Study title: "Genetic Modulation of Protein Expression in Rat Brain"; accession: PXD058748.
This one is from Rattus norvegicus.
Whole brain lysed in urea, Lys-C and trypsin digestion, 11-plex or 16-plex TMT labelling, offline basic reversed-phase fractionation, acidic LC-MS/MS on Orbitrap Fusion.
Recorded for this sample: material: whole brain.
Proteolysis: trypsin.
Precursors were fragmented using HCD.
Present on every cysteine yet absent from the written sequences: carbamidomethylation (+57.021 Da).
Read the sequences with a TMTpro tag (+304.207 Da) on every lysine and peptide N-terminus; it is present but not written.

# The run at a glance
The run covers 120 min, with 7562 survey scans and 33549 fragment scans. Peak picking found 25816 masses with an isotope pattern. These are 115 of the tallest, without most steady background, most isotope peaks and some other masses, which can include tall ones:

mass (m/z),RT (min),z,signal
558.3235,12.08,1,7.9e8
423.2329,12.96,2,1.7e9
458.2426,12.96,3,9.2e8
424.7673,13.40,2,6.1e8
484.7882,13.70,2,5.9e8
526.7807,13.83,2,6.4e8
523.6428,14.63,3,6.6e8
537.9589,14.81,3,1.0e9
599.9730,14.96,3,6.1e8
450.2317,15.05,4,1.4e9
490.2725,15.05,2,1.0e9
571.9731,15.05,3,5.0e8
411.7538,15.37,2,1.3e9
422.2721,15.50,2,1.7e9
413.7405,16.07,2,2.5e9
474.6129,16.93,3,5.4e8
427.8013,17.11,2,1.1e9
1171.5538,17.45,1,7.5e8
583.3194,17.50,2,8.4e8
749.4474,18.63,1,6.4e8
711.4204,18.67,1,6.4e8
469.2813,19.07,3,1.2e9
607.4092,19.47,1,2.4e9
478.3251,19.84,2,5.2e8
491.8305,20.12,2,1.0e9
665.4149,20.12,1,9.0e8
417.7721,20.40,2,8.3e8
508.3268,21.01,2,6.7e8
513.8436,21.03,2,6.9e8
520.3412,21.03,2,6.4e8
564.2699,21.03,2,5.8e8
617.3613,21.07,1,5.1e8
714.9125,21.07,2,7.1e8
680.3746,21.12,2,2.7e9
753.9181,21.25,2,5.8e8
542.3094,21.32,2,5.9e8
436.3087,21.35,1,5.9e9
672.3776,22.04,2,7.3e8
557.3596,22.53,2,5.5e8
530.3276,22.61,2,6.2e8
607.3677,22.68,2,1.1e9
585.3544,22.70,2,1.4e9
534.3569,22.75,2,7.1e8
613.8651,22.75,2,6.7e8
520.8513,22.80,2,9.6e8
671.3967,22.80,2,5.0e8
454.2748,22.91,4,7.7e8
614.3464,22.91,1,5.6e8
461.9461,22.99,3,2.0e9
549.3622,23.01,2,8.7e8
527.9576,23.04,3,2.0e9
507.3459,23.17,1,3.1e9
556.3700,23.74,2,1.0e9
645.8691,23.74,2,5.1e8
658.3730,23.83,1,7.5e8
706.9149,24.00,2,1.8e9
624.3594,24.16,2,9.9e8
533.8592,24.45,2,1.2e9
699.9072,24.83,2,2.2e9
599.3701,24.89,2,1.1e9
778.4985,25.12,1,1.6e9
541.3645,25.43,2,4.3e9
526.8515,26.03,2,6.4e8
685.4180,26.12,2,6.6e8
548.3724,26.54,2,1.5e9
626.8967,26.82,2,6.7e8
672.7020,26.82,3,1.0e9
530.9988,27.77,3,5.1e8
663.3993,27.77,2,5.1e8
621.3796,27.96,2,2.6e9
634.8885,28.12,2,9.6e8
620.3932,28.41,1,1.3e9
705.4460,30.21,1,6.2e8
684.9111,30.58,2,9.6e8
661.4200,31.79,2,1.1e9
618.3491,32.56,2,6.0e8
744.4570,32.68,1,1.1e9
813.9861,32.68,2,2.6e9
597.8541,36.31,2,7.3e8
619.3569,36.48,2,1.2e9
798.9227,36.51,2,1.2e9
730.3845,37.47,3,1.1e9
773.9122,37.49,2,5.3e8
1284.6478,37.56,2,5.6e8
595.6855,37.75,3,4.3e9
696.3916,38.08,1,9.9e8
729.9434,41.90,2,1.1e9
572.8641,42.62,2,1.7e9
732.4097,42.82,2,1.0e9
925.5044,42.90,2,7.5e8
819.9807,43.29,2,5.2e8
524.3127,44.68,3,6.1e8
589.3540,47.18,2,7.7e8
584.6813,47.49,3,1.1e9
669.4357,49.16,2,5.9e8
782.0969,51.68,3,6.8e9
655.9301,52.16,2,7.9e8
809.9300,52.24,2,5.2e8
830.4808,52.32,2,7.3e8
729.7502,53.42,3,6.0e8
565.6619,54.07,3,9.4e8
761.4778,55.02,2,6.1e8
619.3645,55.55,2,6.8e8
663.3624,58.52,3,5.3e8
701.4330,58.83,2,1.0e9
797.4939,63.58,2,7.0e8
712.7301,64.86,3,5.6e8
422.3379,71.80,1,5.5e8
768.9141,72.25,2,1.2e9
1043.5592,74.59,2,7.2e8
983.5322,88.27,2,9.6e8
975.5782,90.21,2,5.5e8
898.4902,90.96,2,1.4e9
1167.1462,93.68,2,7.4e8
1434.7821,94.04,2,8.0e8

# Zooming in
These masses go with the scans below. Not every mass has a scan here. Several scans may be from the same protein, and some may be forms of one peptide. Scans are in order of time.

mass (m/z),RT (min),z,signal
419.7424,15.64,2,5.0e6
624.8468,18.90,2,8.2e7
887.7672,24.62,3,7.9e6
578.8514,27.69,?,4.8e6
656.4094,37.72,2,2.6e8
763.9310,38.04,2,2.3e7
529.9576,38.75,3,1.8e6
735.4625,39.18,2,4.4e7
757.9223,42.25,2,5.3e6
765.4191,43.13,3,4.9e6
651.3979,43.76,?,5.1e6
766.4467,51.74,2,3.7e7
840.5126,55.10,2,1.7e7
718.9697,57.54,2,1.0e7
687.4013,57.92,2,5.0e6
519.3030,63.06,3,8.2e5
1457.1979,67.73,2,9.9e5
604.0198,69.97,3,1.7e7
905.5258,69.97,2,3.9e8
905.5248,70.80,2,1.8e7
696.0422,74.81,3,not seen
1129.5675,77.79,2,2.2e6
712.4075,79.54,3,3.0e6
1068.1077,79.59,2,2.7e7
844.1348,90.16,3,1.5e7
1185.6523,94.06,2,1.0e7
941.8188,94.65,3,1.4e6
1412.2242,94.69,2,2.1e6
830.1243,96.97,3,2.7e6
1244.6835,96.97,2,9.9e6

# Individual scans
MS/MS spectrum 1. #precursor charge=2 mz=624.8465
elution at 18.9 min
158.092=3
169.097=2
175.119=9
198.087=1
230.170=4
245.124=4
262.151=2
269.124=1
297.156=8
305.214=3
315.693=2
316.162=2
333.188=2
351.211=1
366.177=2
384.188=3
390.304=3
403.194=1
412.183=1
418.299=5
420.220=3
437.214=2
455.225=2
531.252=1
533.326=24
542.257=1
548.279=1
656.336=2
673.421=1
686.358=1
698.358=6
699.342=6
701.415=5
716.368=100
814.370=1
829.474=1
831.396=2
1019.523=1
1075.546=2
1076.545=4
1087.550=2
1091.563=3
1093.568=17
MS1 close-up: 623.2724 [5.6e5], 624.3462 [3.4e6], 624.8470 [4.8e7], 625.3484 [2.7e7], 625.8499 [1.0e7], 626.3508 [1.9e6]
Peak assignments: y1 = 175.12 | y2 = 262.15 | y3 = 333.19 | y4 = 420.22 | y5 = 548.28 | y7 = 716.37 | y8 = 831.40 | b1 = 418.30 | b2 = 533.33 | b4 = 701.42 | b5 = 829.47 | y1-NH3 = 158.09 | y2-NH3 = 245.12 | y3-NH3 = 316.16 | y4-NH3 = 403.19 | y5-NH3 = 531.25 | y7-H2O = 698.36 | y7-NH3 = 699.34 | y8-NH3 = 814.37 | a1 = 390.30 | a4 = 673.42 | internal PA = 169.10 | internal PAQ = 297.16 | internal PAQS = 384.19 | internal DPAQ = 412.18 | internal PAQSA = 455.23 | internal PAQSAS = 542.26 | cleaved tag = 305.21
Possible sequences:
#1 LDPAQSASR (confidence 99%)
Protein: Spectrin alpha chain, non-erythrocytic 1 (Sptan1, P16086)

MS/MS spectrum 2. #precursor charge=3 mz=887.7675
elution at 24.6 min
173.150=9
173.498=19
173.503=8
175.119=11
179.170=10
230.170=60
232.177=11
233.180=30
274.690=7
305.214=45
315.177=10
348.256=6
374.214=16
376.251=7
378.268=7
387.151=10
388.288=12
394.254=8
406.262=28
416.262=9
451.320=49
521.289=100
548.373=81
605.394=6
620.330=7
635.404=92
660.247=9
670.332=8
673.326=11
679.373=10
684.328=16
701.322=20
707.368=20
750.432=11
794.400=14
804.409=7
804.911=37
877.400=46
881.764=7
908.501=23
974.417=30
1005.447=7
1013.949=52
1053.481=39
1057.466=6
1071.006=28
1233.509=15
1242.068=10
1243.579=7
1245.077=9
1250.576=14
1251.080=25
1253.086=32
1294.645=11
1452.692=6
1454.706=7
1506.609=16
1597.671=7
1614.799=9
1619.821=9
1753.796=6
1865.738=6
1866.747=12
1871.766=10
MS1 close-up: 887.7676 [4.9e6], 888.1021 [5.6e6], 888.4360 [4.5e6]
Peak assignments: y1 = 451.32 | y2 = 548.37 | y2^2 = 274.69 | y3 = 635.40 | y4 = 750.43 | y6 = 908.50 | y10 = 1294.65 | y13^2 = 804.91 | y18^2 = 1071.01 | b1 = 406.26 | b2 = 521.29 | b3 = 707.37 | b4 = 794.40 | b7 = 1053.48 | b10^2 = 684.33 | b14 = 1753.80 | b14^2 = 877.40 | b17^2 = 1013.95 | b18^2 = 1057.47 | a1 = 378.27 | a3 = 679.37 | precursor-H2O^3 = 881.76 | internal ASR = 315.18 | internal PSSD = 387.15 | cleaved tag = 305.21
Possible sequences:
#1 TDWSSGDASRPSSDSADSPK (confidence 99%)
Protein: Rho guanine nucleotide exchange factor 12 (Arhgef12, Q5BMA6)

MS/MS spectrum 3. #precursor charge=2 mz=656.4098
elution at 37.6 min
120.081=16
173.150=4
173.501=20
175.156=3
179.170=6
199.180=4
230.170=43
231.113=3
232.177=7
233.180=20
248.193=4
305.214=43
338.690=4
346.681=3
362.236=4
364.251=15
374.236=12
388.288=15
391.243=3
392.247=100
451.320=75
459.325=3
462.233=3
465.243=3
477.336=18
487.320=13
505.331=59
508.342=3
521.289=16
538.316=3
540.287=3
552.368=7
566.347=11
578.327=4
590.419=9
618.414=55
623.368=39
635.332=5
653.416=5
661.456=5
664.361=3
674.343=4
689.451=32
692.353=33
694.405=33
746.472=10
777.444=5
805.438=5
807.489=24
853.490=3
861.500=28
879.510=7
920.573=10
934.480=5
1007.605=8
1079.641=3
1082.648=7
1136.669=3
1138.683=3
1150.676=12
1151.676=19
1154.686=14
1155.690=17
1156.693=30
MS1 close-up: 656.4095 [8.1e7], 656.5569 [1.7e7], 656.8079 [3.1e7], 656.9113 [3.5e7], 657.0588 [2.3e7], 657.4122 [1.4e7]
Peak assignments: y1 = 451.32 | y2 = 566.35 | y3 = 623.37 | y4 = 694.41 | y5 = 807.49 | y6 = 920.57 | b1 = 392.25 | b2 = 505.33 | b3 = 618.41 | b4 = 689.45 | b5 = 746.47 | b6 = 861.50 | b2-H2O = 487.32 | a1 = 364.25 | a2 = 477.34 | a3 = 590.42 | a4 = 661.46 | cleaved tag = 305.21
Possible sequences:
#1 SILAGDK (confidence 99%)
Protein: Serine/threonine-protein kinase PAK 1 (Pak1, P35465)

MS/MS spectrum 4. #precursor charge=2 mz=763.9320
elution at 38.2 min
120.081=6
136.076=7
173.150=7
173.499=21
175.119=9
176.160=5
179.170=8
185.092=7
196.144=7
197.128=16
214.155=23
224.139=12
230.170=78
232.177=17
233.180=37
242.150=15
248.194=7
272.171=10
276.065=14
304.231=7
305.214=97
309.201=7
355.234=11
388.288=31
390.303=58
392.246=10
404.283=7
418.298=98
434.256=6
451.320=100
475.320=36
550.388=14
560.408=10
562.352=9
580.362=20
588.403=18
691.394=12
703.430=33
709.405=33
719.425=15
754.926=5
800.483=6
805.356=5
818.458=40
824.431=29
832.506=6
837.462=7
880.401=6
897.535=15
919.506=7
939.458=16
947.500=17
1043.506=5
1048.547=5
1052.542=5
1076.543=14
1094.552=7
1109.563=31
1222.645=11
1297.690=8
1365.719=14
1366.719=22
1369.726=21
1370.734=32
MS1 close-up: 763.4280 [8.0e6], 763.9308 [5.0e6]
Peak assignments: y1 = 451.32 | y2 = 580.36 | y3 = 709.41 | y4 = 824.43 | y5 = 939.46 | y6 = 1052.54 | y7 = 1109.56 | b1 = 418.30 | b2 = 475.32 | b3 = 588.40 | b4 = 703.43 | b5 = 818.46 | b6 = 947.50 | b7 = 1076.54 | y2-H2O = 562.35 | y3-H2O = 691.39 | a1 = 390.30 | a3 = 560.41 | a6 = 919.51 | a7 = 1048.55 | precursor-H2O^2 = 754.93 | cleaved tag = 305.21
Possible sequences:
#1 IGLDDEEK (confidence 99%)
Protein: Unconventional myosin-VI (Myo6, A0A8I6ACM8)

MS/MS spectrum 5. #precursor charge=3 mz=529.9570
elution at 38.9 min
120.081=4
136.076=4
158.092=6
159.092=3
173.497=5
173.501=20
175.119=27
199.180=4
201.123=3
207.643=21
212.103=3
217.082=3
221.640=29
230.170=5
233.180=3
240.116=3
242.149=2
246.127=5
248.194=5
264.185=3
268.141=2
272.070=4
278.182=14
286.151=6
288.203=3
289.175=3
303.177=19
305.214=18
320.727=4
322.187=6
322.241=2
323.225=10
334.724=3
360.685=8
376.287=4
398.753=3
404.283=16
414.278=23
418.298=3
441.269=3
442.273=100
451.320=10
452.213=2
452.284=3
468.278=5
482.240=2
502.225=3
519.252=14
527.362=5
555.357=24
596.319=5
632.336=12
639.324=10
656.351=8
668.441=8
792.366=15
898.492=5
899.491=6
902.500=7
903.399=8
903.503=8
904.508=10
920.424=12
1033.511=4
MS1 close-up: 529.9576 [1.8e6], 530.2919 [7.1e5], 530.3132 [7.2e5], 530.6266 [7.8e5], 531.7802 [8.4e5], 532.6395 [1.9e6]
Peak assignments: y1 = 175.12 | y2 = 303.18 | y4 = 519.25 | y5 = 632.34 | y6 = 792.37 | y7 = 920.42 | y8 = 1033.51 | b1 = 442.27 | b1^2 = 221.64 | b2 = 555.36 | b2^2 = 278.18 | b3 = 668.44 | b3^2 = 334.72 | b4^2 = 398.75 | y1-NH3 = 158.09 | y2-NH3 = 286.15 | y4-NH3 = 502.23 | y7-NH3 = 903.40 | a1 = 414.28 | a2 = 527.36 | internal LS = 201.12 | internal SE = 217.08 | internal LQ = 242.15 | cleaved tag = 305.21
Possible sequences:
#1 HLLQCLSEQR (confidence 99%)
Protein: Zinc finger and BTB domain-containing protein 18 (Zbtb18, Q9JKY3)

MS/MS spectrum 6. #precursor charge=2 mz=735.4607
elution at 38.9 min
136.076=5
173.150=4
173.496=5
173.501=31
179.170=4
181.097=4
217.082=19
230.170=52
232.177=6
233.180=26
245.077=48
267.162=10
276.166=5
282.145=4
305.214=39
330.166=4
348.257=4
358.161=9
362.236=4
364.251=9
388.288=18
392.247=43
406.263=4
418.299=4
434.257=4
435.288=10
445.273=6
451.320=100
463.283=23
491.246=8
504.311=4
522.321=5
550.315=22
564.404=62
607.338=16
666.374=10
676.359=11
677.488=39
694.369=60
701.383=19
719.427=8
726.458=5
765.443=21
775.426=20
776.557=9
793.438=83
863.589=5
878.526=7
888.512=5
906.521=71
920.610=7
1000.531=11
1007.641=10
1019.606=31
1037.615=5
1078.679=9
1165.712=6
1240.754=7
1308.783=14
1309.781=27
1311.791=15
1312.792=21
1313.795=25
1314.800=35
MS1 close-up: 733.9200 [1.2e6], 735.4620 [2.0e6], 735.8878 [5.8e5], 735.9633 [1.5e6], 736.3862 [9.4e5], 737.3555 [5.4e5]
Peak assignments: y1 = 451.32 | y2 = 564.40 | y3 = 677.49 | y4 = 776.56 | y5 = 863.59 | y6 = 920.61 | y7 = 1007.64 | y8 = 1078.68 | b1 = 392.25 | b2 = 463.28 | b3 = 550.32 | b4 = 607.34 | b5 = 694.37 | b6 = 793.44 | b7 = 906.52 | b8 = 1019.61 | b2-H2O = 445.27 | b5-H2O = 676.36 | b6-H2O = 775.43 | b7-H2O = 888.51 | a1 = 364.25 | a2 = 435.29 | a3 = 522.32 | a5 = 666.37 | a6 = 765.44 | a7 = 878.53 | precursor-H2O^2 = 726.46 | cleaved tag = 305.21
Possible sequences:
#1 SASGSVILK (confidence 99%)
Protein: MAGUK p55 subfamily member 2 (Mpp2, D3ZAA9)

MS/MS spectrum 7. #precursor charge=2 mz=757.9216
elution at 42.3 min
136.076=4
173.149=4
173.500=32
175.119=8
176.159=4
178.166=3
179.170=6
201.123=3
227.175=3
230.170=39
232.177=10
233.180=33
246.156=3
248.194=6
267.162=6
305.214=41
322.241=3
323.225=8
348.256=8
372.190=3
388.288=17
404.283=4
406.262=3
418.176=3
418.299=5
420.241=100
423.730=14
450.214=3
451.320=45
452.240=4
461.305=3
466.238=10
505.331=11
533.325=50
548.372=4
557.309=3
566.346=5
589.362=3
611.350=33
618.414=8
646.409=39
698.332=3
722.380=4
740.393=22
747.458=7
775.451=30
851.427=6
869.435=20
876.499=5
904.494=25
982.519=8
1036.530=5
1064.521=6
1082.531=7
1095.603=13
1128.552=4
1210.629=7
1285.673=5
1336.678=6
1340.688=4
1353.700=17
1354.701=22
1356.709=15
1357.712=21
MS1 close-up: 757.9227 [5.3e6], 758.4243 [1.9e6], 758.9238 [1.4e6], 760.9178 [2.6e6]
Peak assignments: y1 = 451.32 | y2 = 611.35 | y3 = 740.39 | y4 = 869.44 | y5 = 982.52 | y6 = 1095.60 | b1 = 420.24 | b2 = 533.33 | b3 = 646.41 | b4 = 775.45 | b5 = 904.49 | b6 = 1064.52 | y3-H2O = 722.38 | y4-H2O = 851.43 | a2 = 505.33 | a3 = 618.41 | a4 = 747.46 | a5 = 876.50 | a6 = 1036.53 | internal LL = 227.18 | cleaved tag = 305.21
Possible sequences:
#1 DLLEECK (confidence 99%)
Protein: Ubiquitin carboxyl-terminal hydrolase 7 (Usp7, Q4VSI4)

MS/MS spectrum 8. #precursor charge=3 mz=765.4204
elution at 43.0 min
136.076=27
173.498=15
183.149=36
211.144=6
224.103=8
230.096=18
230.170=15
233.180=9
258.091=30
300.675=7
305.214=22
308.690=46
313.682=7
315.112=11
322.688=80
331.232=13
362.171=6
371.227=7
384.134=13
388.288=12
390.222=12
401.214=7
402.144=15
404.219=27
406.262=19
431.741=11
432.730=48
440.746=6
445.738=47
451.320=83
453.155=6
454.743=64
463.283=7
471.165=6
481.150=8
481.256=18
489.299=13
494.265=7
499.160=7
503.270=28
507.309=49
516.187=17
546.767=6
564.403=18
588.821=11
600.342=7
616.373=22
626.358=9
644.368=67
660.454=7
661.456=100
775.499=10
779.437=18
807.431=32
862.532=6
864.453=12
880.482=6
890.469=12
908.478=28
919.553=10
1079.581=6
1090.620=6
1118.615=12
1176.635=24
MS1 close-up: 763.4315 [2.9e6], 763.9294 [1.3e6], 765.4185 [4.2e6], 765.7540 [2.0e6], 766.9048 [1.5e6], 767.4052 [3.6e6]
Peak assignments: y1 = 451.32 | y2 = 564.40 | y3 = 661.46 | y3^2 = 331.23 | y4 = 775.50 | y5 = 862.53 | y6 = 919.55 | y7 = 1079.58 | y8 = 1176.64 | y8^2 = 588.82 | b1 = 406.26 | b2 = 507.31 | b3 = 644.37 | b3^2 = 322.69 | b4 = 807.43 | b4^2 = 404.22 | b5 = 908.48 | b5^2 = 454.74 | b6^2 = 503.27 | b7 = 1118.62 | b2-H2O = 489.30 | b3-H2O = 626.36 | b3-H2O^2 = 313.68 | b5-H2O = 890.47 | b5-H2O^2 = 445.74 | b6-H2O^2 = 494.27 | a3 = 616.37 | a4 = 779.44 | a5 = 880.48 | a7 = 1090.62 | internal PI-CO = 183.15 | internal PI = 211.14 | internal PC-CO = 230.10 | internal PC = 258.09 | internal PCG = 315.11 | internal YTP = 362.17 | internal PCGS = 402.14 | internal PCGSN = 516.19 | immonium Y = 136.08 | cleaved tag = 305.21
Possible sequences:
#1 TTHYTPIPCGSNPLK (confidence 99%)
Protein: H/ACA ribonucleoprotein complex subunit DKC1 (Dkc1, P40615)

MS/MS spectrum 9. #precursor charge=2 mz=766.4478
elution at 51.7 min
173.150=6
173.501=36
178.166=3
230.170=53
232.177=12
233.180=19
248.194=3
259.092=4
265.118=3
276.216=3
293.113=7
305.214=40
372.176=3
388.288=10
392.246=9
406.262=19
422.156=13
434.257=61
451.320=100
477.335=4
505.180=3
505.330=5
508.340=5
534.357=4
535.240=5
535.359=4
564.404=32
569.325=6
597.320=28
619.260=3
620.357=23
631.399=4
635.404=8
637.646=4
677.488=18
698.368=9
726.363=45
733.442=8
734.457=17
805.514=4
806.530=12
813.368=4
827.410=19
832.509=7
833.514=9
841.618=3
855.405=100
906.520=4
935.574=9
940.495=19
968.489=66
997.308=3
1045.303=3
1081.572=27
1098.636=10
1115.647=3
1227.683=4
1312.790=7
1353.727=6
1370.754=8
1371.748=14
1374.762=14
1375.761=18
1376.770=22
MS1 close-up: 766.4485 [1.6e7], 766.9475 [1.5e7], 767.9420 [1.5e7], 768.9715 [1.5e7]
Peak assignments: y1 = 451.32 | y2 = 564.40 | y3 = 677.49 | y4 = 806.53 | y5 = 935.57 | y6 = 1098.64 | b1 = 434.26 | b2 = 597.32 | b3 = 726.36 | b4 = 855.41 | b5 = 968.49 | b6 = 1081.57 | a1 = 406.26 | a2 = 569.33 | a3 = 698.37 | a4 = 827.41 | a5 = 940.50 | internal EE = 259.09 | internal YE-CO = 265.12 | internal YE = 293.11 | internal EEL = 372.18 | internal YEE = 422.16 | internal YEEL = 535.24 | cleaved tag = 305.21
Possible sequences:
#1 EYEELIK (confidence 99%)
Protein: Nexilin (Nexn, Q9Z2J4)

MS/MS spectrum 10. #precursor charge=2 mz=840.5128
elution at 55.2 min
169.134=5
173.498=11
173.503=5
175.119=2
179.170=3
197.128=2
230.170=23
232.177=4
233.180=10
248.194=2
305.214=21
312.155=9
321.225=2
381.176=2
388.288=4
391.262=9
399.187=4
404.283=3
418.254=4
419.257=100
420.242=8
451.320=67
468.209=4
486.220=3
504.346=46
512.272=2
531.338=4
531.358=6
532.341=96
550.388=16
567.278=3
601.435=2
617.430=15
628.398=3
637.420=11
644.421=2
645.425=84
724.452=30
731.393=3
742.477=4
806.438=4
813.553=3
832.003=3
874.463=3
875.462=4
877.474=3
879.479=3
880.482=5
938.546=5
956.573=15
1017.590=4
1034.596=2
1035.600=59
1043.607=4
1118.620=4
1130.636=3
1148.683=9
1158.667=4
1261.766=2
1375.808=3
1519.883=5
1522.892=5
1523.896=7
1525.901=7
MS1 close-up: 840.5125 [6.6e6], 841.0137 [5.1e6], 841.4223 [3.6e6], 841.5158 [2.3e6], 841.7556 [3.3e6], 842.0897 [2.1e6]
Peak assignments: y1 = 451.32 | y2 = 550.39 | y3 = 637.42 | y4 = 724.45 | y5^2 = 420.24 | y6 = 938.55 | y7 = 1035.60 | y8 = 1148.68 | y9 = 1261.77 | b1 = 419.26 | b2 = 532.34 | b3 = 645.43 | b4 = 742.48 | b6 = 956.57 | b7 = 1043.61 | b8 = 1130.64 | y7-H2O = 1017.59 | b3-NH3 = 628.40 | a1 = 391.26 | a2 = 504.35 | a3 = 617.43 | precursor-NH3^2 = 832.00 | internal PV-CO = 169.13 | internal PV = 197.13 | internal PVD = 312.16 | internal PVDS = 399.19 | internal PVDSS = 486.22 | cleaved tag = 305.21
Possible sequences:
#1 NILPVDSSVK (confidence 99%)
Protein: Myocardin related transcription factor B (Mrtfb, A0A8I6GJE3)

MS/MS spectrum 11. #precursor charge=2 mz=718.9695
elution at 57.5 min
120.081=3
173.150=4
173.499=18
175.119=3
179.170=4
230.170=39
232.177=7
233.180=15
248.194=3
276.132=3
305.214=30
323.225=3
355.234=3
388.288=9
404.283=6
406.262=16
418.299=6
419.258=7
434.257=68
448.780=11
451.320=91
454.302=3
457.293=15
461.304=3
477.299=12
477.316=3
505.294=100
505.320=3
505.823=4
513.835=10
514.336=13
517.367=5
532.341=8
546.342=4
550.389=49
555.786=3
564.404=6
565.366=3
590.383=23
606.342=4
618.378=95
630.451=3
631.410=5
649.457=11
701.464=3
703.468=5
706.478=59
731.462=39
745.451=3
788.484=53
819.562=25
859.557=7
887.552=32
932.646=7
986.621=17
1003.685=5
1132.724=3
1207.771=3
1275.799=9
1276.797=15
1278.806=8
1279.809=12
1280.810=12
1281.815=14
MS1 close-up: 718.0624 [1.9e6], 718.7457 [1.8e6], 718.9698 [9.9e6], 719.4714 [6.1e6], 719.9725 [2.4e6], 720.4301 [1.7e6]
Peak assignments: y1 = 451.32 | y2 = 550.39 | y3 = 649.46 | y4 = 706.48 | y5 = 819.56 | y6 = 932.65 | y7 = 1003.69 | b1 = 434.26 | b2 = 505.29 | b3 = 618.38 | b4 = 731.46 | b5 = 788.48 | b6 = 887.55 | b7 = 986.62 | a1 = 406.26 | a2 = 477.30 | a3 = 590.38 | a4 = 703.47 | a6 = 859.56 | internal AIIG = 355.23 | cleaved tag = 305.21
Possible sequences:
#1 EAIIGVVK (confidence 99%)
Protein: Myocardin related transcription factor B (Mrtfb, A0A8I6GJE3)

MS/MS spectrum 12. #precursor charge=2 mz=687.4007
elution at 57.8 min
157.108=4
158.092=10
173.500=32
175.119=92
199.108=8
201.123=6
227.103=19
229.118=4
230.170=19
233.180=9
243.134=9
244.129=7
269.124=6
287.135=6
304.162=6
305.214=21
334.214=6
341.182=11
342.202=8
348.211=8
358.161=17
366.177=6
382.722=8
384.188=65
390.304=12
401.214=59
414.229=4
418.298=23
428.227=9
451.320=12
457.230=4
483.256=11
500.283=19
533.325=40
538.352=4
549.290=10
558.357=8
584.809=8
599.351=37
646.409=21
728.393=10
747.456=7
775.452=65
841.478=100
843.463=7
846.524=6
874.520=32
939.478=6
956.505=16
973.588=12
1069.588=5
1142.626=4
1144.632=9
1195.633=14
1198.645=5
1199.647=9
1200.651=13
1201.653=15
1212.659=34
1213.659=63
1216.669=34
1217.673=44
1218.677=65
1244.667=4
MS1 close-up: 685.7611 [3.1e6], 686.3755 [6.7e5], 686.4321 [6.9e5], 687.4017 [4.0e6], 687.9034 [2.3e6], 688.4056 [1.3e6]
Peak assignments: y1 = 175.12 | y2 = 304.16 | y3 = 401.21 | y4 = 500.28 | y5 = 599.35 | y6 = 728.39 | y7 = 841.48 | y8 = 956.51 | b1 = 418.30 | b2 = 533.33 | b3 = 646.41 | b4 = 775.45 | b5 = 874.52 | b6 = 973.59 | y1-H2O = 157.11 | y1-NH3 = 158.09 | y2-NH3 = 287.14 | y3-NH3 = 384.19 | y4-NH3 = 483.26 | y8-NH3 = 939.48 | a1 = 390.30 | a4 = 747.46 | a5 = 846.52 | internal PE-CO = 199.11 | internal DL-CO = 201.12 | internal PE = 227.10 | internal DL = 229.12 | internal LE = 243.13 | internal LEV = 342.20 | internal DLE = 358.16 | internal DLEV = 457.23 | cleaved tag = 305.21
Possible sequences:
#1 LDLEVVPER (confidence 99%)
Protein: Phagosome assembly factor 1 (Phaf1, O08654)

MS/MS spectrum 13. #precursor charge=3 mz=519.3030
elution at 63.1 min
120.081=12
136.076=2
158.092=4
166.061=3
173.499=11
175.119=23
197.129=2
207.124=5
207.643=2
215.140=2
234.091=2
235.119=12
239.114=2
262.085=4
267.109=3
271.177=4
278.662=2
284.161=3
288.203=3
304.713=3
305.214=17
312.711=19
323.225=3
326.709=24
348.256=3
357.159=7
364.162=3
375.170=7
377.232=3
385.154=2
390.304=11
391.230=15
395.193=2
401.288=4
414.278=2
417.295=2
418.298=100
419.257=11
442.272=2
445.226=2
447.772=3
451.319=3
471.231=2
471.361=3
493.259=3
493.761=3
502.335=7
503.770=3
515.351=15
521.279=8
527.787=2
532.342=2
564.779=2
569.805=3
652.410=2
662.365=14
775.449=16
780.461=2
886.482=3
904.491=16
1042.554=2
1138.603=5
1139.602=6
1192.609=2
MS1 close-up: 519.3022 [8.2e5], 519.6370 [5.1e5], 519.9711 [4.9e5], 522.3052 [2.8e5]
Peak assignments: y1 = 175.12 | y2 = 288.20 | y3 = 401.29 | y4 = 502.34 | y5 = 662.37 | y6 = 775.45 | y7 = 904.49 | y8^2 = 521.28 | y9 = 1138.60 | y9^2 = 569.81 | b1 = 418.30 | b2 = 515.35 | b3 = 652.41 | b3^2 = 326.71 | b4^2 = 391.23 | b5^2 = 447.77 | b6^2 = 527.79 | y1-NH3 = 158.09 | y2-NH3 = 271.18 | y7-H2O = 886.48 | a1 = 390.30 | internal TL-H2O = 197.13 | internal PH-CO = 207.12 | internal TL = 215.14 | internal CT-CO = 234.09 | internal PH = 235.12 | internal HE-CO = 239.11 | internal CT = 262.09 | internal HE = 267.11 | internal LCT-H2O = 357.16 | internal PHE = 364.16 | internal LCT = 375.17 | cleaved tag = 305.21 | y9 iso1 = 1139.60
Possible sequences:
#1 LPHELCTLIR (confidence 99%)
Protein: Mitochondrial-processing peptidase subunit alpha (Pmpca, P20069)

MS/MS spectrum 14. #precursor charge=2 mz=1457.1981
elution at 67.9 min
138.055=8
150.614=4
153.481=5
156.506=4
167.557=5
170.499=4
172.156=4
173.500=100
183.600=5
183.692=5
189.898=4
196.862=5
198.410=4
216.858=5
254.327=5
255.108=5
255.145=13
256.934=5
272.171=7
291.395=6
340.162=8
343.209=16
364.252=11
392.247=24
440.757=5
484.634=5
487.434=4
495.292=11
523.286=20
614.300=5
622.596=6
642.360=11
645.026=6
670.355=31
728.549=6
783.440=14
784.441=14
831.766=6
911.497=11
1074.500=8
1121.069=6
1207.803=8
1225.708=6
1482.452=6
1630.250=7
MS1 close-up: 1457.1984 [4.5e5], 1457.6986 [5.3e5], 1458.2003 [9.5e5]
Peak assignments: y2 = 272.17 | y3 = 343.21 | y12 = 1074.50 | b1 = 392.25 | b2 = 523.29 | b3 = 670.36 | b4 = 783.44 | b5 = 911.50 | y2-NH3 = 255.15 | a1 = 364.25 | a2 = 495.29 | a3 = 642.36 | b4 iso1 = 784.44
Possible sequences:
#1 SMFLQMGTTTGPPGEAGGASGMAEAPR (confidence 90%)
Protein: Neurabin-2 (Ppp1r9b, O35274)

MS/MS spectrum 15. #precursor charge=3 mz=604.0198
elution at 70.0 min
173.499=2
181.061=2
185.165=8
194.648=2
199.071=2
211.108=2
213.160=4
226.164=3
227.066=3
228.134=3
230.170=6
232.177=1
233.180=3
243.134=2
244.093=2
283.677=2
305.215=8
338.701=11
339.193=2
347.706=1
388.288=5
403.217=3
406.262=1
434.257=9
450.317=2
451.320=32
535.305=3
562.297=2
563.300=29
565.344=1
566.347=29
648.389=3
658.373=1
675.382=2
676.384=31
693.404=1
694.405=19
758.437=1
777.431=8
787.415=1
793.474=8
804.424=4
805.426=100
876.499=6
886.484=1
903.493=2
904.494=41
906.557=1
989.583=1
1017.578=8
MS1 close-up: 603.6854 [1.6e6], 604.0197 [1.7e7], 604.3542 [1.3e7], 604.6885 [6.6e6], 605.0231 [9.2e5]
Peak assignments: y1 = 451.32 | y1^2 = 226.16 | y2 = 566.35 | y2^2 = 283.68 | y3 = 694.41 | y3^2 = 347.71 | y4 = 793.47 | y5 = 906.56 | b1 = 434.26 | b2 = 563.30 | b3 = 676.38 | b4 = 805.43 | b5 = 904.49 | b6 = 1017.58 | y3-H2O^2 = 338.70 | y3-NH3^2 = 339.19 | b3-H2O = 658.37 | b4-H2O = 787.42 | b5-H2O = 886.48 | a1 = 406.26 | a2 = 535.31 | a3 = 648.39 | a4 = 777.43 | a5 = 876.50 | a6 = 989.58 | internal VL-CO = 185.17 | internal VL = 213.16 | internal VQ = 228.13 | internal EL = 243.13 | internal QD = 244.09 | cleaved tag = 305.22
Possible sequences:
#1 EELEVLVQDK (confidence 99%)
Protein: Dihydropyrimidinase-related protein 1 (Crmp1, Q62950)

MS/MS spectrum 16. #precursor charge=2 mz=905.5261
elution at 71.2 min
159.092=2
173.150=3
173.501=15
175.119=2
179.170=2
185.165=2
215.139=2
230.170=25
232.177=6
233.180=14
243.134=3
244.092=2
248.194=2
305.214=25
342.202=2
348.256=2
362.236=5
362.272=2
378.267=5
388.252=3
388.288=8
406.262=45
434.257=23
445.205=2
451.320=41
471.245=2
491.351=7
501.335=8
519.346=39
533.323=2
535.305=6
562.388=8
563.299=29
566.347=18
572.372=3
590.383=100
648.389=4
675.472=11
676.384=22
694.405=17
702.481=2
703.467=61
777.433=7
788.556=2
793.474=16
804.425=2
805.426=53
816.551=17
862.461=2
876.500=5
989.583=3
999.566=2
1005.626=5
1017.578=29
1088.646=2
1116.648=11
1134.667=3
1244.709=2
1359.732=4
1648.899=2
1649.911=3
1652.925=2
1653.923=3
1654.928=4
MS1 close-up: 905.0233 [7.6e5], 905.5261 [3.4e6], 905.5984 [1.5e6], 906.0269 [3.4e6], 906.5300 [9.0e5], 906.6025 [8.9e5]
Same neutral mass as scan 15, at another charge. The peaks in common include that scan's b2, b3, b4, b6, y1, y2, y3 and y4.
Peak assignments: y1 = 451.32 | y2 = 566.35 | y3 = 694.41 | y4 = 793.47 | y6 = 1005.63 | y7 = 1134.67 | b1 = 434.26 | b2 = 563.30 | b3 = 676.38 | b4 = 805.43 | b6 = 1017.58 | b7 = 1116.65 | b8 = 1244.71 | b9 = 1359.73 | b6-H2O = 999.57 | a1 = 406.26 | a2 = 535.31 | a3 = 648.39 | a4 = 777.43 | a6 = 989.58 | a7 = 1088.65 | internal EL-CO = 215.14 | internal EL = 243.13 | internal QD = 244.09 | internal LEV = 342.20 | internal ELEV = 471.25 | cleaved tag = 305.21
Possible sequences:
#1 EELEVLVQDK (confidence 99%)
Protein: Dihydropyrimidinase-related protein 1 (Crmp1, Q62950)

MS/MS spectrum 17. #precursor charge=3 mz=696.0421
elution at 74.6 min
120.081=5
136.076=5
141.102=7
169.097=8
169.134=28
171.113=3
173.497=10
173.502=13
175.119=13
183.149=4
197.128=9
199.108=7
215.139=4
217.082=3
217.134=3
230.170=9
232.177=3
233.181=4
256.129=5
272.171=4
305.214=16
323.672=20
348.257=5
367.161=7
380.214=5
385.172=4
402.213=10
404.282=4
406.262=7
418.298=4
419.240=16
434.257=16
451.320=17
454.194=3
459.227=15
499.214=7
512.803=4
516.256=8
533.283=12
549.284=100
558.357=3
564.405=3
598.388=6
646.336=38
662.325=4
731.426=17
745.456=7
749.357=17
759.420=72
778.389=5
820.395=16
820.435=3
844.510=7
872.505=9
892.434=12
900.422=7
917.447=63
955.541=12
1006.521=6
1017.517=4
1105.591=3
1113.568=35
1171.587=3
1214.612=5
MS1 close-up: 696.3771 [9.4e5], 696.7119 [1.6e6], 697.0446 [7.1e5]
Peak assignments: y1 = 175.12 | y3 = 419.24 | y4 = 533.28 | y5 = 662.33 | y6 = 749.36 | y7 = 820.40 | y8 = 917.45 | y8^2 = 459.23 | y10 = 1113.57 | y11 = 1214.61 | b1 = 434.26 | b2 = 549.28 | b3 = 646.34 | b4 = 759.42 | b5 = 872.51 | y3-NH3 = 402.21 | y4-NH3 = 516.26 | y8-NH3 = 900.42 | b6-H2O = 955.54 | a1 = 406.26 | a4 = 731.43 | a5 = 844.51 | internal PA-CO = 141.10 | internal PA = 169.10 | internal PV-CO = 169.13 | internal TP-CO = 171.11 | internal PV = 197.13 | internal TP = 199.11 | internal LT = 215.14 | internal SE = 217.08 | internal PAS = 256.13 | internal PASE = 385.17 | internal PASEN = 499.21 | immonium F = 120.08 | cleaved tag = 305.21
Possible sequences:
#1 EDPLLTPVPASENPFR (confidence 99%)
Protein: Guanine nucleotide-binding protein subunit gamma (A0A9X9ZA26)

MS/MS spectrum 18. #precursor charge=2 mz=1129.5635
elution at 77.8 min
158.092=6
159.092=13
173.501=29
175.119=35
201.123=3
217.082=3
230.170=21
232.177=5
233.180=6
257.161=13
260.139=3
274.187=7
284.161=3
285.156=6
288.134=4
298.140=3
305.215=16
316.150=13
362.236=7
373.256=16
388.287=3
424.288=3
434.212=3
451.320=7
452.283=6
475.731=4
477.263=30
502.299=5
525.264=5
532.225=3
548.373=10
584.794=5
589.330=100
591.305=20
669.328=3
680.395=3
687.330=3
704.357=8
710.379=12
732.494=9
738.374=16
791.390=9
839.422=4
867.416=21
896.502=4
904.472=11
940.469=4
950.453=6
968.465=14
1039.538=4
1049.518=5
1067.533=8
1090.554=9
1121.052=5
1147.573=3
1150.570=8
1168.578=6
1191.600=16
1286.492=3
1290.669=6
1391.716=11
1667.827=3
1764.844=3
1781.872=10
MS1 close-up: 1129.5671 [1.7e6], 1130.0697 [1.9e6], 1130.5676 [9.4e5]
Peak assignments: y1 = 175.12 | y2 = 274.19 | y3 = 373.26 | y4 = 502.30 | y5 = 589.33 | y6 = 704.36 | y7 = 791.39 | y8 = 904.47 | y9 = 1090.55 | y10 = 1191.60 | y11 = 1290.67 | y12 = 1391.72 | y14 = 1667.83 | y15 = 1781.87 | b1 = 362.24 | b2 = 477.26 | b3 = 591.31 | b4 = 738.37 | b5 = 867.42 | b6 = 968.47 | b7 = 1067.53 | b8 = 1168.58 | y1-NH3 = 158.09 | y2-NH3 = 257.16 | y6-NH3 = 687.33 | y15-NH3 = 1764.84 | b6-H2O = 950.45 | b7-H2O = 1049.52 | b8-H2O = 1150.57 | a4 = 710.38 | a5 = 839.42 | a6 = 940.47 | a7 = 1039.54 | precursor-NH3^2 = 1121.05 | internal TV = 201.12 | internal SE = 217.08 | internal TW-CO = 260.14 | internal TW = 288.13 | internal LSD-H2O = 298.14 | internal LSD = 316.15 | immonium W = 159.09 | cleaved tag = 305.22
Possible sequences:
#1 GDNFETVTWLSDSEVVR (confidence 99%)
Protein: Acyl-coenzyme A thioesterase MBLAC2 (Mblac2, D4A249)

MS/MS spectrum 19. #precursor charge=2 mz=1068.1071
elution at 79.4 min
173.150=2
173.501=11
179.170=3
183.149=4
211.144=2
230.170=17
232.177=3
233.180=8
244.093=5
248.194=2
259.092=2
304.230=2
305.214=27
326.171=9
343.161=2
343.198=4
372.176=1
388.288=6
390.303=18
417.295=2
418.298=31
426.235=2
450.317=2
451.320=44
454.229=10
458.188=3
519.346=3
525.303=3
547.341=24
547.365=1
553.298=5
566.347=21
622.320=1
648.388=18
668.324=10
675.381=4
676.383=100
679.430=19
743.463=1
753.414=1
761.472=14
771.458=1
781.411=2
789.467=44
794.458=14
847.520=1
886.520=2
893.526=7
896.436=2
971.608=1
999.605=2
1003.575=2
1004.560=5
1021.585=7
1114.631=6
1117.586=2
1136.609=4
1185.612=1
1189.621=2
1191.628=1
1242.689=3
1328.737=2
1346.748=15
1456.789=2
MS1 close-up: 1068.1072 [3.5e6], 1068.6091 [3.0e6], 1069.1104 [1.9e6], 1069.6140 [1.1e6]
Peak assignments: y1 = 451.32 | y2 = 566.35 | y3 = 679.43 | y4 = 794.46 | y5 = 893.53 | y6 = 1021.59 | y7 = 1136.61 | y9 = 1346.75 | b1 = 418.30 | b2 = 547.34 | b3 = 676.38 | b4 = 789.47 | b5 = 886.52 | b6 = 999.61 | b7 = 1114.63 | b8 = 1242.69 | b10 = 1456.79 | y6-H2O = 1003.58 | y6-NH3 = 1004.56 | y9-H2O = 1328.74 | b4-H2O = 771.46 | a1 = 390.30 | a2 = 519.35 | a3 = 648.39 | a4 = 761.47 | a6 = 971.61 | internal IP-CO = 183.15 | internal IP = 211.14 | internal DQ = 244.09 | internal EE = 259.09 | internal PLD = 326.17 | internal DQV = 343.16 | internal EEI = 372.18 | internal PLDQ = 454.23 | internal DQVD = 458.19 | internal PLDQV = 553.30 | internal PLDQVD = 668.32 | cleaved tag = 305.21
Possible sequences:
#1 IEEIPLDQVDIDK (confidence 99%)
Protein: Ubiquitin carboxyl-terminal hydrolase 7 (Usp7, Q4VSI4) (or a close relative)

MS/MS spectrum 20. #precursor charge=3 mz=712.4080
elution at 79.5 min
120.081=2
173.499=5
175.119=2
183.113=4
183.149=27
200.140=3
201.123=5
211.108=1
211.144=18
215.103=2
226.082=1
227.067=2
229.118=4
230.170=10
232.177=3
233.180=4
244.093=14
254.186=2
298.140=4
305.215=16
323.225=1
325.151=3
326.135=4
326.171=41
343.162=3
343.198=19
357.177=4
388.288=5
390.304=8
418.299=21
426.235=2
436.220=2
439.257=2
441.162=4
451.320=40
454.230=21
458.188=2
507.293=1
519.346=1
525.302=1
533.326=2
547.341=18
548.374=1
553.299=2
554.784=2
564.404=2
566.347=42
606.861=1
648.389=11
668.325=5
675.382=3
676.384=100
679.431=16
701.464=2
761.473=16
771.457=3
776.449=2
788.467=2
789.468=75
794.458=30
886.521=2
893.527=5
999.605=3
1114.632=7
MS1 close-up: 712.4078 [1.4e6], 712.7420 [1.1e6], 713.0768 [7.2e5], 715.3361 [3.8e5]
The same neutral mass as scan 19, at another charge and at about the same time. Recurring here: that scan's b5, b6, b7, y1, y2, y3, y4 and y5.
Peak assignments: y1 = 451.32 | y2 = 566.35 | y3 = 679.43 | y4 = 794.46 | y5 = 893.53 | b1 = 418.30 | b2 = 547.34 | b3 = 676.38 | b4 = 789.47 | b5 = 886.52 | b6 = 999.61 | b7 = 1114.63 | y4-H2O = 776.45 | b4-H2O = 771.46 | a1 = 390.30 | a2 = 519.35 | a3 = 648.39 | a4 = 761.47 | internal IP-CO = 183.15 | internal LD-CO = 201.12 | internal IP = 211.14 | internal VD = 215.10 | internal LD = 229.12 | internal DQ = 244.09 | internal PLD = 326.17 | internal DQV = 343.16 | internal LDQ = 357.18 | internal IPLD = 439.26 | internal PLDQ = 454.23 | internal DQVD = 458.19 | internal PLDQV = 553.30 | internal PLDQVD = 668.33 | cleaved tag = 305.22
Possible sequences:
#1 IEEIPLDQVDIDK (confidence 99%)
Protein: Ubiquitin carboxyl-terminal hydrolase 7 (Usp7, Q4VSI4) (or a close relative)

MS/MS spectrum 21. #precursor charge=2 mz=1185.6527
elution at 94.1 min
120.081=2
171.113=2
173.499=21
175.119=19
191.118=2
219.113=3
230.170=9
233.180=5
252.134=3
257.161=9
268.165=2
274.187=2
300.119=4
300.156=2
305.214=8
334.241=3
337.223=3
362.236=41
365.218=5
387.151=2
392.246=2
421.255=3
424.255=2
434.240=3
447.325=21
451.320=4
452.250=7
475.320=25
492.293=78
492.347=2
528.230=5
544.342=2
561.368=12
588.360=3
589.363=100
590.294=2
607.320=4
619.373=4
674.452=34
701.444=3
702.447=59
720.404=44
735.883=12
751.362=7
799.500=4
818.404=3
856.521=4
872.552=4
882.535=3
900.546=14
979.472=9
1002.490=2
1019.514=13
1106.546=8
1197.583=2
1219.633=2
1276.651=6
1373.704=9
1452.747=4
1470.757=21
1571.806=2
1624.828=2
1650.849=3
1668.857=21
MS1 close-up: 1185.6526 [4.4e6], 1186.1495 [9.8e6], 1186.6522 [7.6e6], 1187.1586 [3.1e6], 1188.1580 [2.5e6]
Peak assignments: y1 = 175.12 | y2 = 274.19 | y3 = 421.26 | y4 = 492.29 | y5 = 607.32 | y6 = 720.40 | y9 = 1019.51 | y10 = 1106.55 | y11 = 1219.63 | y12 = 1276.65 | y13 = 1373.70 | y14 = 1470.76 | y14^2 = 735.88 | y15 = 1571.81 | y16 = 1668.86 | b1 = 362.24 | b2 = 475.32 | b3 = 589.36 | b4 = 702.45 | b5 = 799.50 | b6 = 900.55 | y2-NH3 = 257.16 | y5-NH3 = 590.29 | y7-NH3 = 818.40 | y9-NH3 = 1002.49 | y14-H2O = 1452.75 | y16-H2O = 1650.85 | b6-H2O = 882.54 | a1 = 334.24 | a2 = 447.33 | a3 = 561.37 | a4 = 674.45 | a6 = 872.55 | internal GL = 171.11 | internal AF-CO = 191.12 | internal AF = 219.11 | internal PPG = 252.13 | internal PGL = 268.17 | internal PSD = 300.12 | internal LDA = 300.16 | internal PPGL = 365.22 | internal SPSD = 387.15 | internal PPGLS = 452.25 | internal PSDLD = 528.23 | immonium F = 120.08 | cleaved tag = 305.21
Possible sequences:
#1 GINLPTPPGLSPSDLDAFVR (confidence 99%)
Protein: Coiled-coil and C2 domain-containing protein 1A (Cc2d1a, Q66HA5)

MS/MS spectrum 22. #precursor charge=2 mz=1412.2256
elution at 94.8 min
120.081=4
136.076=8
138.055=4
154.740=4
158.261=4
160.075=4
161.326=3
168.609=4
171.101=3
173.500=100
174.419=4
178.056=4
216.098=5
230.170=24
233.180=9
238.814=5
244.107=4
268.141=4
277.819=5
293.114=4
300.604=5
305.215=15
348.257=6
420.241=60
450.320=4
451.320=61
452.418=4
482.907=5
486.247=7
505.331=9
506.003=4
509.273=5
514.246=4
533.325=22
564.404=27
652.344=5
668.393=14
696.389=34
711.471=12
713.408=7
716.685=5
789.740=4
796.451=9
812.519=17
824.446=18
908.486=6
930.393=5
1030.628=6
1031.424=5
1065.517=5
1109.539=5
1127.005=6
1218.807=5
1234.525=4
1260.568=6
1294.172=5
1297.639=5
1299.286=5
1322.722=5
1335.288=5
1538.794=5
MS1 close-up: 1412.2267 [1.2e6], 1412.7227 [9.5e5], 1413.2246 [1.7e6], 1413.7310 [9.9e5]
Peak assignments: y1 = 451.32 | y2 = 564.40 | y3 = 711.47 | y4 = 812.52 | y6 = 1030.63 | y8 = 1322.72 | b1 = 420.24 | b2 = 533.33 | b3 = 696.39 | b4 = 824.45 | b8 = 1260.57 | b7-CH4SO = 1109.54 | a2 = 505.33 | a3 = 668.39 | a4 = 796.45 | internal SQ = 216.10 | internal YE = 293.11 | internal FTFL = 509.27 | immonium F = 120.08 | immonium Y = 136.08 | cleaved tag = 305.22
Possible sequences:
#1 DLYQM[Oxidation]SDSQLYEAFTFLK (confidence 99%)
Protein: Dihydropyrimidinase-related protein 1 (Crmp1, Q62950)

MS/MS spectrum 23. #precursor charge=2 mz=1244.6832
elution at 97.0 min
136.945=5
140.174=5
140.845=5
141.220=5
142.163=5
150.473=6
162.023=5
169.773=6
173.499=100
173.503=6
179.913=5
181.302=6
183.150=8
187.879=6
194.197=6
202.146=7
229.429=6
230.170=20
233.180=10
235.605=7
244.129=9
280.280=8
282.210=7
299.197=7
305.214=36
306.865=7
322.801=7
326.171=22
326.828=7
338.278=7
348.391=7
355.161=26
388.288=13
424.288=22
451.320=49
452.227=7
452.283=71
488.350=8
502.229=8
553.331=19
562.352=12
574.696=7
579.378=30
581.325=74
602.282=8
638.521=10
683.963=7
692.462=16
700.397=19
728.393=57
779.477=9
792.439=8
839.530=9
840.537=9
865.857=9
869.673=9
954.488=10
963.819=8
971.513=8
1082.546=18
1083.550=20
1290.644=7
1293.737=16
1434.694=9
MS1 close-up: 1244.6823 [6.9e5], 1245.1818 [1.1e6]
Peak assignments: y1 = 451.32 | y2 = 579.38 | y3 = 692.46 | y4 = 839.53 | y8 = 1293.74 | b1 = 452.28 | b2 = 581.33 | b3 = 728.39 | b5 = 954.49 | b6 = 1082.55 | y2-NH3 = 562.35 | a1 = 424.29 | a2 = 553.33 | a3 = 700.40 | internal PLD = 326.17 | internal PEQ = 355.16 | internal FPEQ = 502.23 | internal PLDEF = 602.28 | cleaved tag = 305.21 | y4 iso1 = 840.54 | b6 iso1 = 1083.55
Possible sequences:
#1 FEFPEQLPLDEFLQK (confidence 99%)
Protein: Ubiquitin carboxyl-terminal hydrolase 7 (Usp7, Q4VSI4)

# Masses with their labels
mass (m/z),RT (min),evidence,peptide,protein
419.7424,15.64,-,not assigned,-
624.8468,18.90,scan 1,LDPAQSASR,Sptan1
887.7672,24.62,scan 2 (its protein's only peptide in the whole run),TDWSSGDASRPSSDSADSPK,Arhgef12 (rests on one peptide)
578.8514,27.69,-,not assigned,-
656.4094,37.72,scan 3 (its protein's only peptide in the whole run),SILAGDK,Pak1 (rests on one peptide)
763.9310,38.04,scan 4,IGLDDEEK,Myo6
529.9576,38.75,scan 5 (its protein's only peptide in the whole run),HLLQCLSEQR,Zbtb18 (rests on one peptide)
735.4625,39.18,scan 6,SASGSVILK,Mpp2
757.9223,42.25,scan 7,DLLEECK,Usp7
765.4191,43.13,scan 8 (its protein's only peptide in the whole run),TTHYTPIPCGSNPLK,Dkc1 (rests on one peptide)
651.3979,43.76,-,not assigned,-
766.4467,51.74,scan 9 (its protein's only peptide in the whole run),EYEELIK,Nexn (rests on one peptide)
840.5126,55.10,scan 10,NILPVDSSVK,Mrtfb
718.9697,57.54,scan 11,EAIIGVVK,Mrtfb
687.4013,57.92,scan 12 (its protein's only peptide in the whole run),LDLEVVPER,Phaf1 (rests on one peptide)
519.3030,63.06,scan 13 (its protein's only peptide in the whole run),LPHELCTLIR,Pmpca (rests on one peptide)
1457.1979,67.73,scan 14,SMFLQMGTTTGPPGEAGGASGMAEAPR,Ppp1r9b
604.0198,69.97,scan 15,EELEVLVQDK,Crmp1
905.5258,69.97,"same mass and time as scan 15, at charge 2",EELEVLVQDK,Crmp1
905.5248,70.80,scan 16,EELEVLVQDK,Crmp1
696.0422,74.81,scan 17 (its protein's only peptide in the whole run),EDPLLTPVPASENPFR,Guanine nucleotide-binding protein subunit gamma (A0A9X9ZA26) (rests on one peptide)
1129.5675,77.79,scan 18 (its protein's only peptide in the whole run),GDNFETVTWLSDSEVVR,Mblac2 (rests on one peptide)
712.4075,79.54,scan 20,IEEIPLDQVDIDK,Usp7 (or a close relative)
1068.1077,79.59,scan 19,IEEIPLDQVDIDK,Usp7 (or a close relative)
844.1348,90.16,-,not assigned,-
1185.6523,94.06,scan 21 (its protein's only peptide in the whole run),GINLPTPPGLSPSDLDAFVR,Cc2d1a (rests on one peptide)
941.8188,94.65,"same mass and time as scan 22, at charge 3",DLYQM[Oxidation]SDSQLYEAFTFLK,Crmp1
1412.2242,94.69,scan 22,DLYQM[Oxidation]SDSQLYEAFTFLK,Crmp1
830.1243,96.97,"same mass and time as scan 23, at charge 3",FEFPEQLPLDEFLQK,Usp7
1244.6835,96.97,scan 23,FEFPEQLPLDEFLQK,Usp7

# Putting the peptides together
- Scans 7, 19, 20 and 23: 3 peptides of Ubiquitin carboxyl-terminal hydrolase 7 (Usp7, Q4VSI4). These scans cover residues 426-440, 921-927 and 973-985 of its 1103 residues. 1 of the peptides could also come from a close relative.
- Scans 10 and 11: 2 peptides of Myocardin related transcription factor B (Mrtfb, A0A8I6GJE3). These scans cover residues 192-209 of its 1124 residues.
- Scans 15, 16 and 22: 2 peptides of Dihydropyrimidinase-related protein 1 (Crmp1, Q62950). These scans cover residues 150-159 and 172-189 of its 572 residues.